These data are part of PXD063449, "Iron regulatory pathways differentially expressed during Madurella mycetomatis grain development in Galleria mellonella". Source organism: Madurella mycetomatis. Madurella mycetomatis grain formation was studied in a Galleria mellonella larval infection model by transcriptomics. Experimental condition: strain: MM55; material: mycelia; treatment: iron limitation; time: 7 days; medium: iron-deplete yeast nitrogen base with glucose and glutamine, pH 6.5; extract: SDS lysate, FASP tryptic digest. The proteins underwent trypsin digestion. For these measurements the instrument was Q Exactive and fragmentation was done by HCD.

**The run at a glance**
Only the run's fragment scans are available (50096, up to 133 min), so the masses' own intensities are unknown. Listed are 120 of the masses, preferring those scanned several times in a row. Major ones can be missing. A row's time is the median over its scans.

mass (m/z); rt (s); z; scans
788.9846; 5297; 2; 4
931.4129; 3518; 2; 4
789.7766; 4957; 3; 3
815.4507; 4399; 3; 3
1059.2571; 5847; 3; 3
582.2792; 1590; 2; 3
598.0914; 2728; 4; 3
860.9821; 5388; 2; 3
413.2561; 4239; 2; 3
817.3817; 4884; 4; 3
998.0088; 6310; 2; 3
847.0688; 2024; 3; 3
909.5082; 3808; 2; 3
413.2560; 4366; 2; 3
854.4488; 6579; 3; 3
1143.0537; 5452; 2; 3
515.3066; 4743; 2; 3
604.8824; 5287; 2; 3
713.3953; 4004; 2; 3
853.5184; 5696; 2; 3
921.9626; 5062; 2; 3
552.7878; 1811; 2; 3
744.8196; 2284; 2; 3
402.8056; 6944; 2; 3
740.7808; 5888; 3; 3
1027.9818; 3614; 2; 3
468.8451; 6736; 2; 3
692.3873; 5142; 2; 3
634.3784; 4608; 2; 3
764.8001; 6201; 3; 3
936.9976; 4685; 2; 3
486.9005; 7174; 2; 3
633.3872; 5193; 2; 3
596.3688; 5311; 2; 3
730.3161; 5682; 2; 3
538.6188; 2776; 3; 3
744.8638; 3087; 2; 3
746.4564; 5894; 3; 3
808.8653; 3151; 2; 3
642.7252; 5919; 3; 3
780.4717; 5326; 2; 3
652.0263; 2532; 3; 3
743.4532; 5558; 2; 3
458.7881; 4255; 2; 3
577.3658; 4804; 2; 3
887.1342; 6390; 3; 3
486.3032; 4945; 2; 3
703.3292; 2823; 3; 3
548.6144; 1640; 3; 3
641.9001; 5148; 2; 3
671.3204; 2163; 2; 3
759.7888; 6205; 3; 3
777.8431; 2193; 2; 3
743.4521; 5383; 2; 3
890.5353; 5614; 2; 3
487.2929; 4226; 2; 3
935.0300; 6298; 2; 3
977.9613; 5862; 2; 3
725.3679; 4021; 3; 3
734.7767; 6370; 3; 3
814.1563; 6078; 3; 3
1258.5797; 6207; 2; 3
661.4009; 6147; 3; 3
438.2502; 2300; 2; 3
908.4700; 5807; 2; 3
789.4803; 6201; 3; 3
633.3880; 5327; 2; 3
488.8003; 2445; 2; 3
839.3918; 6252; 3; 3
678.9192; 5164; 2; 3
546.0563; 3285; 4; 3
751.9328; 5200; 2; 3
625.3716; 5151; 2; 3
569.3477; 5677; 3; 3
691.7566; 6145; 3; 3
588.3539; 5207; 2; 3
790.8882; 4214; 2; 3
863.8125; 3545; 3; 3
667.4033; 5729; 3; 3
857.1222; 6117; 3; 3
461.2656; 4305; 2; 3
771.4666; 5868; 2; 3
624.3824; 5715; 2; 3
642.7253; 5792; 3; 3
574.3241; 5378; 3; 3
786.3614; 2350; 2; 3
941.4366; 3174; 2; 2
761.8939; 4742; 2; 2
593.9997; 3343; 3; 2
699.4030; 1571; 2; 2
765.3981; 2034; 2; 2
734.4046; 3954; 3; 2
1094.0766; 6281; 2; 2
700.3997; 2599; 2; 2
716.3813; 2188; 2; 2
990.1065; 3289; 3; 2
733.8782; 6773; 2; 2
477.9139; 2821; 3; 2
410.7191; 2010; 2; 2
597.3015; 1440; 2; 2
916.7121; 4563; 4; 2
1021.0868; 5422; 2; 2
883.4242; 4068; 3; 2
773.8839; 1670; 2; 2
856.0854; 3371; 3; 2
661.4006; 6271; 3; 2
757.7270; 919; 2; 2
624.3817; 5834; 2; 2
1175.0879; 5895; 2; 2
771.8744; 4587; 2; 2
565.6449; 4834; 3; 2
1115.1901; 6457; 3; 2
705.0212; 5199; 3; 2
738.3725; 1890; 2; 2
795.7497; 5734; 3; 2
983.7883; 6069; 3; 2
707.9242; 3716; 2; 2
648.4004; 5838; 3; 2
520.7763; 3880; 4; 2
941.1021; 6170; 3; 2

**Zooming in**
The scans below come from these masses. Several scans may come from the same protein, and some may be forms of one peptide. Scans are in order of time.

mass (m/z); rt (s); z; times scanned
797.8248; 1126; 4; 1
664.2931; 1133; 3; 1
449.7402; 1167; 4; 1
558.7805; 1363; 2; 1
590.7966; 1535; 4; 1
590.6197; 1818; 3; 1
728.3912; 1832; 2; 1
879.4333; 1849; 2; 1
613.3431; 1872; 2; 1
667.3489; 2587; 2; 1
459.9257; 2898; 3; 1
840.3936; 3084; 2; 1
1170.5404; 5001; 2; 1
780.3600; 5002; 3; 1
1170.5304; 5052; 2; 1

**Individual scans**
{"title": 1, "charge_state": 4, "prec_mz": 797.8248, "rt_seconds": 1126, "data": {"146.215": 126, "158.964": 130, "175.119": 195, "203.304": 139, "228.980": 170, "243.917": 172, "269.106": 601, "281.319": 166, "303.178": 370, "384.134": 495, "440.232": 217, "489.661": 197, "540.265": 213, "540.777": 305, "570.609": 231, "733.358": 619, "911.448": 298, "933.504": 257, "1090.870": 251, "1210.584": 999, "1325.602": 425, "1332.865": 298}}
Interpreted peaks: none
What it could be: no confident match

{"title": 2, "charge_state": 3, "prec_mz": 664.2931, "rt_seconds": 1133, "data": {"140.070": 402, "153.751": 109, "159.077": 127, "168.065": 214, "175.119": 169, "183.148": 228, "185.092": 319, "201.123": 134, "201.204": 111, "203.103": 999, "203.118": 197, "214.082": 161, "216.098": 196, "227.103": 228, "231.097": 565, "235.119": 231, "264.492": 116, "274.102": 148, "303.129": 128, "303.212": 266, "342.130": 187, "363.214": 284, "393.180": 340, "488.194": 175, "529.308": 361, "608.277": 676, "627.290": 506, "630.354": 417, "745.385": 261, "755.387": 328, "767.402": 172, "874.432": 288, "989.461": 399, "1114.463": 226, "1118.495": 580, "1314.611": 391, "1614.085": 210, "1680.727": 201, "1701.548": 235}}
Interpreted peaks: 393.180 -> y(3) +KDM, 627.290 -> y(5) +PH, 755.387 -> y(6) +K, 1314.611 -> y(11), 231.097 -> b(2) +TE, 203.103 -> a(2), 216.098 -> int SGA, 274.102 -> int EGS, 303.129 -> int SSGA, 363.214 -> int KPH
What it could be: {"TEGSSSGASIDEDKPHKDM": "90%"}
Source protein: ATPase-stabilizing factor 15 kDa protein (MMYC01_200320, A0A175WHF5)

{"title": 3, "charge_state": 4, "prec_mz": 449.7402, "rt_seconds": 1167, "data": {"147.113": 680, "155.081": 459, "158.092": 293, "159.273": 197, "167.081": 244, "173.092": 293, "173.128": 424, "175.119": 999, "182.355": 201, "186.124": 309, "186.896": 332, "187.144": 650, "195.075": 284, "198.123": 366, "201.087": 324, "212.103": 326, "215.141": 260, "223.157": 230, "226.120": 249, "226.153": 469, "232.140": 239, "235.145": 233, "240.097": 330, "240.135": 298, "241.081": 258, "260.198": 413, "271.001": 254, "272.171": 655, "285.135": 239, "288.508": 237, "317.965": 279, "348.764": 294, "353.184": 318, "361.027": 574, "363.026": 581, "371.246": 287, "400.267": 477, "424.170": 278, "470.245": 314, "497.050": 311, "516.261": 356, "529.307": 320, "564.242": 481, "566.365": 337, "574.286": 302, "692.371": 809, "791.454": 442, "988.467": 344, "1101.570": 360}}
Interpreted peaks: 175.119 -> y(1) +R, 272.171 -> y(2) +P, 400.267 -> y(3) +K, 529.307 -> y(4) +E, 692.371 -> y(5) +Y, 201.087 -> b(2) +AE, 158.092 -> y(1)-NH3, 988.467 -> b(9)-NH3, 173.092 -> a(2), 564.242 -> int PEHAE
What it could be: {"AEKPEHAEIVYEKPR": "98%"}
Source protein: Protein FMP25, mitochondrial (MMYC01_205737, A0A175W1G9)

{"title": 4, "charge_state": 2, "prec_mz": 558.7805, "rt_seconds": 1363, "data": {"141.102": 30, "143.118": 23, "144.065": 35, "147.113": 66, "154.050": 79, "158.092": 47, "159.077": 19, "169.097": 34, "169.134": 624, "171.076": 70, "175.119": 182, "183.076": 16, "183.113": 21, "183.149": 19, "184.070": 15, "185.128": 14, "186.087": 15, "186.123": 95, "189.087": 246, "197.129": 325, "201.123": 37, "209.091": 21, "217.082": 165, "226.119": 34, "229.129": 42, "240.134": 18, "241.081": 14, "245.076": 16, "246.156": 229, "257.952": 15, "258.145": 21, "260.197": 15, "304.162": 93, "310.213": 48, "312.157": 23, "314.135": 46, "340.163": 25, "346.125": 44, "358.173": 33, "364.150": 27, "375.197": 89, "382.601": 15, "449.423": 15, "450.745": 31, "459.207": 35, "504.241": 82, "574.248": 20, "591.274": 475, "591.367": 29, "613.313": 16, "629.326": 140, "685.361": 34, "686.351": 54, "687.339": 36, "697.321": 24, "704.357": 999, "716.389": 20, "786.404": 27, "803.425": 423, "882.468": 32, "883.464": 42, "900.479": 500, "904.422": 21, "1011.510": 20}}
Interpreted peaks: 175.119 -> y(1) +R, 246.156 -> y(2) +A, 375.197 -> y(3) +E, 504.241 -> y(4) +E, 591.274 -> y(5) +S, 704.357 -> y(6) +L, 803.425 -> y(7) +V, 900.479 -> y(8) +P, 450.745 -> y(8)++, 217.082 -> b(2) +SE, 314.135 -> b(3) +P, 613.313 -> b(6) +VLS, 158.092 -> y(1)-NH3, 229.129 -> y(2)-NH3, 358.173 -> y(3)-NH3, 574.248 -> y(5)-NH3, 686.351 -> y(6)-H2O, 786.404 -> y(7)-NH3, 882.468 -> y(8)-H2O, 1011.510 -> y(9)-H2O, 189.087 -> a(2), 169.134 -> int PV-CO, 183.113 -> int LS-H2O, 197.129 -> int PV, 201.123 -> int LS, 310.213 -> int PVL, 346.125 -> int SEE, 459.207 -> int LSEE
What it could be: {"SEPVLSEEAR": "99%"}
Source protein: 37S ribosomal protein S35, mitochondrial (MMYC01_204028, A0A175W6D3)

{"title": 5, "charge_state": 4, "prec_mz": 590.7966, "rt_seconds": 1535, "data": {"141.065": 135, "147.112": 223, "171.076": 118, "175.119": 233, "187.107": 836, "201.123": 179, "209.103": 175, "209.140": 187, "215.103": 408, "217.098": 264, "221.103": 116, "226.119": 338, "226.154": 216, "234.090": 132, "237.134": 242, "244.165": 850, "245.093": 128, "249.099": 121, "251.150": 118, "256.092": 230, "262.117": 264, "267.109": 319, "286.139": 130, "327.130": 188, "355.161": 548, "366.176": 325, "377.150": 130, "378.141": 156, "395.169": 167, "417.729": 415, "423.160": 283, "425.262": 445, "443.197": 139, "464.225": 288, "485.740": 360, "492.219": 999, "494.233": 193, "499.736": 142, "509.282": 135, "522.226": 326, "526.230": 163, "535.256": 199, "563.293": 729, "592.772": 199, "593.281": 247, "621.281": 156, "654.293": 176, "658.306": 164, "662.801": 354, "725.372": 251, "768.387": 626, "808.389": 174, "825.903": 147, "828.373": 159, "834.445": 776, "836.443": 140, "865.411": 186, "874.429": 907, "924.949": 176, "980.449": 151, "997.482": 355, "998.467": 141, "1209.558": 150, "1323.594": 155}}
Interpreted peaks: 147.112 -> y(1) +K, 244.165 -> y(2) +P, 834.445 -> y(7), 417.729 -> y(7)++, 262.117 -> b(2) +FN, 377.150 -> b(3) +D, 828.373 -> b(7), 443.197 -> b(8)++ +G, 998.467 -> b(9) +L, 499.736 -> b(9)++, 535.256 -> b(10)++ +A, 592.772 -> b(11)++ +D, 621.281 -> b(12)++ +G, 226.154 -> y(2)-H2O, 245.093 -> b(2)-NH3, 980.449 -> b(9)-H2O, 662.801 -> b(13)-H2O++, 355.161 -> int PQE, 366.176 -> int EHV, 395.169 -> int QEH, 492.219 -> int PQEH, 494.233 -> int QEHV
What it could be: {"FNDKDHAGLADGTALPQEHVPK": "99%"}
Source protein: ATPase-stabilizing factor 15 kDa protein (MMYC01_200320, A0A175WHF5)

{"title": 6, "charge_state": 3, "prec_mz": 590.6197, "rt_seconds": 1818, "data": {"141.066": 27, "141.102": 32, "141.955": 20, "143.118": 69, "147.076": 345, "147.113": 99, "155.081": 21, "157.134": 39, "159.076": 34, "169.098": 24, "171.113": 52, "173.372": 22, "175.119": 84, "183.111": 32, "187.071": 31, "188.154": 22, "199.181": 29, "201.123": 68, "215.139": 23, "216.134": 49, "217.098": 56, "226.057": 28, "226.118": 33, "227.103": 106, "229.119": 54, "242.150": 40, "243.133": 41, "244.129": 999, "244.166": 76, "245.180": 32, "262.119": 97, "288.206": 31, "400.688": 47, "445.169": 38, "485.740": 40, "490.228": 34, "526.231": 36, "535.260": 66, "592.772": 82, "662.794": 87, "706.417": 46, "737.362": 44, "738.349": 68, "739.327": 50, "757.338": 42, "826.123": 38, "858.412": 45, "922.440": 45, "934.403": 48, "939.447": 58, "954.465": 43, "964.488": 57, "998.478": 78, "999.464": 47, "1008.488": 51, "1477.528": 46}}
Compared with scan 5, this peptide measures about 590.32 Da lighter. The peaks in common include that scan's b(2), b(9), b(10)++ and b(11)++. Moved by the same mass: scan 5's y(7) to 244.129 (y(2) here).
Interpreted peaks: 147.076 -> y(1) +Q, 244.129 -> y(2) +P, 262.119 -> b(2) +FN, 757.338 -> b(6), 998.478 -> b(9) +AGL, 535.260 -> b(10)++ +A, 592.772 -> b(11)++ +D, 226.118 -> y(2)-H2O, 227.103 -> y(2)-NH3, 739.327 -> b(6)-H2O, 662.794 -> b(13)-H2O++, 141.066 -> int GT-H2O, 143.118 -> int GL-CO, 159.076 -> int GT, 171.113 -> int GL, 187.071 -> int AD, 242.150 -> int AGL
What it could be: {"FNDKDHAGLADGTALPQ": "90%"}
Source protein: ATPase-stabilizing factor 15 kDa protein (MMYC01_200320, A0A175WHF5)

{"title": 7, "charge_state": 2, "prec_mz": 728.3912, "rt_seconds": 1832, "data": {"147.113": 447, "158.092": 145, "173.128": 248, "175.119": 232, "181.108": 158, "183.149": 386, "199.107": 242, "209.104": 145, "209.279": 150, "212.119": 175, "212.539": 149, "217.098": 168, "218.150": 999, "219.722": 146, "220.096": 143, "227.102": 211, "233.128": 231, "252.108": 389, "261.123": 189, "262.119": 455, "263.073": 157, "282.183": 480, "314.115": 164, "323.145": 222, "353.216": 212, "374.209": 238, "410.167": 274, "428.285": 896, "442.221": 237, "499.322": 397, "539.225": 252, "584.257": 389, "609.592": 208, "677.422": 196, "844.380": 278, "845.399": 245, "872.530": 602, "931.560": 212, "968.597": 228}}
Interpreted peaks: none
What it could be: no confident match

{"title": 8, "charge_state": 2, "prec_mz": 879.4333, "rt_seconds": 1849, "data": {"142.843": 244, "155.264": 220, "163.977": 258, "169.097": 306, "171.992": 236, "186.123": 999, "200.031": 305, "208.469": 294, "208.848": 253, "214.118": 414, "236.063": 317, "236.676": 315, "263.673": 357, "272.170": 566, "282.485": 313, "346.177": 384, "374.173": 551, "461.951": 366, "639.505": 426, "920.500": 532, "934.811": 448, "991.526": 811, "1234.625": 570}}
Interpreted peaks: none
What it could be: no reliable match

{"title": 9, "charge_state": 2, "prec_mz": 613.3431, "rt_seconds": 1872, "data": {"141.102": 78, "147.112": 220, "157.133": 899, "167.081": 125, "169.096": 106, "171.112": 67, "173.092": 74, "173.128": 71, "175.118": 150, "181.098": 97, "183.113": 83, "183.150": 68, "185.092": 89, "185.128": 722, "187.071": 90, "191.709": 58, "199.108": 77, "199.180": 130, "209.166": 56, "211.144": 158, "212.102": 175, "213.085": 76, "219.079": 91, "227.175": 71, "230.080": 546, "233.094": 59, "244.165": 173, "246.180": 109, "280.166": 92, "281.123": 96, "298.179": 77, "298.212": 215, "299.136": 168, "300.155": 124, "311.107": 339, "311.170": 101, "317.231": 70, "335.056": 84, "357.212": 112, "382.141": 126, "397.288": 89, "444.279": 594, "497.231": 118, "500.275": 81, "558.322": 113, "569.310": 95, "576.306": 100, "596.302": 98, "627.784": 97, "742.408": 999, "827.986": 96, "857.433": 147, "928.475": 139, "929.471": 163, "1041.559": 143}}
Interpreted peaks: 147.112 -> y(1) +K, 246.180 -> y(2) +V, 444.279 -> y(4) +PT, 558.322 -> y(5) +N, 742.408 -> y(7) +PS, 857.433 -> y(8) +D, 928.475 -> y(9) +A, 1041.559 -> y(10) +L, 185.128 -> b(2) +AL, 298.212 -> b(3) +L, 569.310 -> y(11)-NH3++, 157.133 -> a(2), 167.081 -> int PS-H2O, 171.112 -> int PT-CO, 181.098 -> int PT-H2O, 185.092 -> int PS, 187.071 -> int AD, 199.108 -> int PT, 199.180 -> int LL-CO, 212.102 -> int NP, 213.085 -> int DP, 227.175 -> int LL, 281.123 -> int PSN-H2O, 299.136 -> int PSN, 300.155 -> int LAD, 497.231 -> int PSNPT, 596.302 -> int PSNPTV, 929.471 -> y(9) 13C
What it could be: {"ALLADPSNPTVK": "99%"}
Source protein: NAD(P)-binding domain-containing protein (MMYC01_203043, A0A175W5R6)

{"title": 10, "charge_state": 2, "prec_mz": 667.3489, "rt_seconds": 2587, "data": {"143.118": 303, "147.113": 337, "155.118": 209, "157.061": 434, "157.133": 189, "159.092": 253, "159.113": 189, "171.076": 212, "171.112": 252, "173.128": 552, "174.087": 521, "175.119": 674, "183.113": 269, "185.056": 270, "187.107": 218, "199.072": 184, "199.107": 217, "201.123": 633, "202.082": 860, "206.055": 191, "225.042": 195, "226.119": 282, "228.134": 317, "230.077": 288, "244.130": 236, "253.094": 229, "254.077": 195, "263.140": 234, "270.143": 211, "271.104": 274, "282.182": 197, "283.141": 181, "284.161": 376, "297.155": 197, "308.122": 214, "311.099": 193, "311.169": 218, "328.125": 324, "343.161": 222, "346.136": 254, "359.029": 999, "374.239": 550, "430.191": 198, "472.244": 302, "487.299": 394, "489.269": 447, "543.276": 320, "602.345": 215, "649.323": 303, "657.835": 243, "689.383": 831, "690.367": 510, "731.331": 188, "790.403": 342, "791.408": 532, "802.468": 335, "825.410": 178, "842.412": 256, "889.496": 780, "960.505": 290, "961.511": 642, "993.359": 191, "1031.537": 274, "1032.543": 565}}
Interpreted peaks: 147.113 -> y(1) +K, 374.239 -> y(3) +NL, 489.269 -> y(4) +D, 602.345 -> y(5) +I, 689.383 -> y(6) +S, 802.468 -> y(7) +L, 889.496 -> y(8) +S, 202.082 -> b(2) +NS, 346.136 -> b(4) +SG, 472.244 -> y(4)-NH3, 185.056 -> b(2)-NH3, 271.104 -> b(3)-H2O, 328.125 -> b(4)-H2O, 174.087 -> a(2), 226.119 -> int SGV-H2O, 244.130 -> int SGV, 343.161 -> int IDN, 430.191 -> int SIDN
What it could be: {"NSSGVSLSIDNLK": "99%"}
Source protein: ATPase-stabilizing factor 15 kDa protein (MMYC01_200320, A0A175WHF5)

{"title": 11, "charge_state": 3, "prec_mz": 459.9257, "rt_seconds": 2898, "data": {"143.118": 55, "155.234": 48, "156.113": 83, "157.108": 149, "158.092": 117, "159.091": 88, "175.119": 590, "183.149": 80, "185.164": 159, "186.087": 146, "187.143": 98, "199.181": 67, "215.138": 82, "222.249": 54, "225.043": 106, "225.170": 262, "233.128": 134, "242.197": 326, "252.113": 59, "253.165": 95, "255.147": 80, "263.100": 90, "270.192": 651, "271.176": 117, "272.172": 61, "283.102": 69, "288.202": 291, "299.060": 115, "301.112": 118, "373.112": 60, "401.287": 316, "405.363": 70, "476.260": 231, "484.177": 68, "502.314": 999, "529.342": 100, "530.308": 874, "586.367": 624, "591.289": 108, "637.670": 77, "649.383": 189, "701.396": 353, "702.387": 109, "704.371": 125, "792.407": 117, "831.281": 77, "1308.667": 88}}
Interpreted peaks: 175.119 -> y(1) +R, 288.202 -> y(2) +L, 401.287 -> y(3) +I, 529.342 -> y(4) +Q, 586.367 -> y(5) +G, 701.396 -> y(6) +D, 270.192 -> b(2) +RI, 530.308 -> b(4) +PY, 792.407 -> b(6) +FD, 157.108 -> y(1)-H2O, 158.092 -> y(1)-NH3, 271.176 -> y(2)-NH3, 253.165 -> b(2)-NH3, 242.197 -> a(2), 502.314 -> a(4), 186.087 -> int GQ, 263.100 -> int FD, 301.112 -> int DGQ
What it could be: {"RIPYFDGQILR": "99%"}
Source protein: Protein FMP25, mitochondrial (MMYC01_205737, A0A175W1G9)

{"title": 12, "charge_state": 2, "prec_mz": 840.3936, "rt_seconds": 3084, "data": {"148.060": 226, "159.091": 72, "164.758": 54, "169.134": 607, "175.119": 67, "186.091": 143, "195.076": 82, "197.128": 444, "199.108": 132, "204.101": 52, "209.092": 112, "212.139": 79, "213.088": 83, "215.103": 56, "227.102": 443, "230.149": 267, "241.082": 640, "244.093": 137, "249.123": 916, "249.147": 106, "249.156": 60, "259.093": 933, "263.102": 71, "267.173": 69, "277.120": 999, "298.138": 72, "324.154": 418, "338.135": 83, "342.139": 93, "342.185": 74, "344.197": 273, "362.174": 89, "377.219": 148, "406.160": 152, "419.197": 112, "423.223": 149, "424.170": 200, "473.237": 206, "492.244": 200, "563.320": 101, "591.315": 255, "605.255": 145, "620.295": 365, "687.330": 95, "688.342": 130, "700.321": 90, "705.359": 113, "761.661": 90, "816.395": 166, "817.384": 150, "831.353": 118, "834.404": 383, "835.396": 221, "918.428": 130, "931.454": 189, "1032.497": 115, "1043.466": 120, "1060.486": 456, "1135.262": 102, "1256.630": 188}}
Interpreted peaks: 148.060 -> y(1) +E, 424.170 -> y(3) +FE, 620.295 -> y(5) +PV, 230.149 -> b(2) +TK, 377.219 -> b(3) +F, 492.244 -> b(4) +D, 591.315 -> b(5) +V, 705.359 -> b(6) +N, 834.404 -> b(7) +E, 931.454 -> b(8) +P, 1060.486 -> b(9) +E, 1256.630 -> b(11) +PV, 259.093 -> y(2)-H2O, 406.160 -> y(3)-H2O, 212.139 -> b(2)-H2O, 688.342 -> b(6)-NH3, 816.395 -> b(7)-H2O, 817.384 -> b(7)-NH3, 1043.466 -> b(9)-NH3, 563.320 -> a(5), 1032.497 -> a(9), 324.154 -> int PEP, 344.197 -> int PVF, 362.174 -> int FDV, 423.223 -> int PEPV, 473.237 -> int EPVF
What it could be: {"TKFDVNEPEPVFEE": "99%"}
Source protein: ATPase-stabilizing factor 15 kDa protein (MMYC01_200320, A0A175WHF5)

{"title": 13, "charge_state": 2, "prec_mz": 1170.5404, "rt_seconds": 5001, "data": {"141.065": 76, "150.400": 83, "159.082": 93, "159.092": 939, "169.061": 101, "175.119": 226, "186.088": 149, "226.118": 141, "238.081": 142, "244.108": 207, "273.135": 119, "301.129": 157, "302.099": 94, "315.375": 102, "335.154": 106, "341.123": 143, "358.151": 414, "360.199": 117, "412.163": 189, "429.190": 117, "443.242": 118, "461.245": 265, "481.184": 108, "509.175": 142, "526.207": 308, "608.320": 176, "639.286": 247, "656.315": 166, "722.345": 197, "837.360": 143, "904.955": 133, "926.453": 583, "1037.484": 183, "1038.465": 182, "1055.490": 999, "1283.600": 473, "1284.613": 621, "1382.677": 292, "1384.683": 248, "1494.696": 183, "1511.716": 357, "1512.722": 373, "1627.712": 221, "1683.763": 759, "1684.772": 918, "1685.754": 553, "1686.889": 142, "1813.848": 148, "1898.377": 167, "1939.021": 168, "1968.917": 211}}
Interpreted peaks: 175.119 -> y(1) +R, 360.199 -> y(3) +NA, 461.245 -> y(4) +T, 608.320 -> y(5) +F, 926.453 -> y(8) +GFN, 1055.490 -> y(9) +E, 1283.600 -> y(11) +ID, 1382.677 -> y(12) +V, 1511.716 -> y(13) +E, 1683.763 -> y(15) +GD, 186.088 -> b(2) +AN, 429.190 -> b(4) +WG, 656.315 -> b(6) +NI, 443.242 -> y(4)-H2O, 1037.484 -> y(9)-H2O, 1494.696 -> y(13)-NH3, 169.061 -> b(2)-NH3, 412.163 -> b(4)-NH3, 526.207 -> b(5)-NH3, 639.286 -> b(6)-NH3, 1038.465 -> b(10)-H2O, 244.108 -> int WG, 273.135 -> int NW-CO, 301.129 -> int NW, 302.099 -> int GDE, 358.151 -> int NWG, 159.092 -> immonium W, 1284.613 -> y(11) 13C, 1512.722 -> y(13) 13C, 1684.772 -> y(15) 13C
What it could be: {"ANWGNIGDEVIDEGFNFTNAR with an M+1 precursor": "99%"}
Source protein: ATPase-stabilizing factor 15 kDa protein (MMYC01_200320, A0A175WHF5)

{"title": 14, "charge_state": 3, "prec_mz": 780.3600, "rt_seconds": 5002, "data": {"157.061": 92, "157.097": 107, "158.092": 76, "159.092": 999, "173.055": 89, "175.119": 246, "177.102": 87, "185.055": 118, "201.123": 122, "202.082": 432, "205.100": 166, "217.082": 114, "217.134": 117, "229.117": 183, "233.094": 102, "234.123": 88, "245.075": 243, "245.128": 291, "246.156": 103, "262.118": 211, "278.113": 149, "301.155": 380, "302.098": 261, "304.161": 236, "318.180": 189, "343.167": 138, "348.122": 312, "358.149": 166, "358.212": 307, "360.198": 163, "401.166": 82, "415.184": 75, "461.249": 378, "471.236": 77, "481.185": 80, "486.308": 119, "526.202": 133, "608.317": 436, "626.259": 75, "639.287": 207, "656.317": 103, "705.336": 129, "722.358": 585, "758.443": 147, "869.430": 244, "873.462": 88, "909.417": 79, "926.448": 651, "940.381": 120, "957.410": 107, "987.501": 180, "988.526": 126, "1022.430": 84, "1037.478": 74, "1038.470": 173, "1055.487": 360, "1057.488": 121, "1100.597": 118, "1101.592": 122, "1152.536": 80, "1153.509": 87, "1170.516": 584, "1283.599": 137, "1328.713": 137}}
Interpreted peaks: 175.119 -> y(1) +R, 246.156 -> y(2) +A, 360.198 -> y(3) +N, 461.249 -> y(4) +T, 608.317 -> y(5) +F, 722.358 -> y(6) +N, 869.430 -> y(7) +F, 926.448 -> y(8) +G, 1055.487 -> y(9) +E, 1170.516 -> y(10) +D, 1283.599 -> y(11) +I, 656.317 -> b(6), 957.410 -> b(9) +GDE, 343.167 -> y(3)-NH3, 705.336 -> y(6)-NH3, 909.417 -> y(8)-NH3, 1037.478 -> y(9)-H2O, 526.202 -> b(5)-NH3, 639.287 -> b(6)-NH3, 940.381 -> b(9)-NH3, 1038.470 -> b(10)-H2O, 1152.536 -> b(11)-NH3, 158.092 -> a(2), 173.055 -> int GD, 201.123 -> int EV-CO, 217.082 -> int DE-CO, 229.117 -> int EV, 234.123 -> int FN-CO, 245.075 -> int DE, 262.118 -> int FN, 302.098 -> int GDE, 358.149 -> int NWG, 401.166 -> int GDEV, 415.184 -> int IGDE, 471.236 -> int WGNI, 159.092 -> immonium W
What it could be: {"ANWGNIGDEVIDEGFNFTNAR": "99%"}
Source protein: ATPase-stabilizing factor 15 kDa protein (MMYC01_200320, A0A175WHF5)

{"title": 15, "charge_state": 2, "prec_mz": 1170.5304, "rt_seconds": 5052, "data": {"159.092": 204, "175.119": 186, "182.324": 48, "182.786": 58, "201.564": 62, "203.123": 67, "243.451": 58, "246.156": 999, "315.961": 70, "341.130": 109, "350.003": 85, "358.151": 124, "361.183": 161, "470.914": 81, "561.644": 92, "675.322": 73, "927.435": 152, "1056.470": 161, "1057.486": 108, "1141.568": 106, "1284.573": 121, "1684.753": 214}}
Relative to scan 14, the neutral mass is about 0.99 Da heavier. The peaks in common include that scan's y(1) and y(2). Moved by the same mass: scan 14's y(3) to 361.183, y(8) to 927.435.
Interpreted peaks: 175.119 -> y(1) +R, 246.156 -> y(2) +A, 361.183 -> y(3) +N(+0.98), 927.435 -> y(8), 1684.753 -> y(15), 1056.470 -> b(10), 1284.573 -> b(12) +ID, 358.151 -> int NWG, 159.092 -> immonium W
What it could be: {"ANWGNIGDEVIDEGFNFTN(+0.98)AR": "90%"}
Source protein: ATPase-stabilizing factor 15 kDa protein (MMYC01_200320, A0A175WHF5)

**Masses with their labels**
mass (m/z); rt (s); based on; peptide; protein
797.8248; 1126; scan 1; unassigned; -
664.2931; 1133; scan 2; TEGSSSGASIDEDKPHKDM; ATPase-stabilizing factor 15 kDa protein (A0A175WHF5)
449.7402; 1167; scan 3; AEKPEHAEIVYEKPR; Protein FMP25, mitochondrial (A0A175W1G9)
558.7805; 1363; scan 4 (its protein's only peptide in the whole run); SEPVLSEEAR; 37S ribosomal protein S35, mitochondrial (A0A175W6D3) (rests on one peptide)
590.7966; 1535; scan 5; FNDKDHAGLADGTALPQEHVPK; ATPase-stabilizing factor 15 kDa protein (A0A175WHF5)
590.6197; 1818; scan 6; FNDKDHAGLADGTALPQ; ATPase-stabilizing factor 15 kDa protein (A0A175WHF5)
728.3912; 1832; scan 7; unassigned; -
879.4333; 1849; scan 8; unassigned; -
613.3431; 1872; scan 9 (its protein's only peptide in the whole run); ALLADPSNPTVK; NAD(P)-binding domain-containing protein (A0A175W5R6) (rests on one peptide)
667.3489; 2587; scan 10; NSSGVSLSIDNLK; ATPase-stabilizing factor 15 kDa protein (A0A175WHF5)
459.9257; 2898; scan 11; RIPYFDGQILR; Protein FMP25, mitochondrial (A0A175W1G9)
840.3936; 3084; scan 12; TKFDVNEPEPVFEE; ATPase-stabilizing factor 15 kDa protein (A0A175WHF5)
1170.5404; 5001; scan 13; ANWGNIGDEVIDEGFNFTNAR with an M+1 precursor; ATPase-stabilizing factor 15 kDa protein (A0A175WHF5)
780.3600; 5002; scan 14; ANWGNIGDEVIDEGFNFTNAR; ATPase-stabilizing factor 15 kDa protein (A0A175WHF5)
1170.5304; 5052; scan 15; ANWGNIGDEVIDEGFNFTN(+0.98)AR; ATPase-stabilizing factor 15 kDa protein (A0A175WHF5)

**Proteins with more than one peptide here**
- Scans 2, 5, 6, 10, 12, 13, 14 and 15: 6 peptides of ATPase-stabilizing factor 15 kDa protein (MMYC01_200320, A0A175WHF5). These scans cover residues 8-29, 52-72, 76-102 and 114-132 of its 132 residues.
- Scans 3 and 11: 2 peptides of Protein FMP25, mitochondrial (MMYC01_205737, A0A175W1G9). These scans cover residues 78-92 and 146-156 of its 595 residues.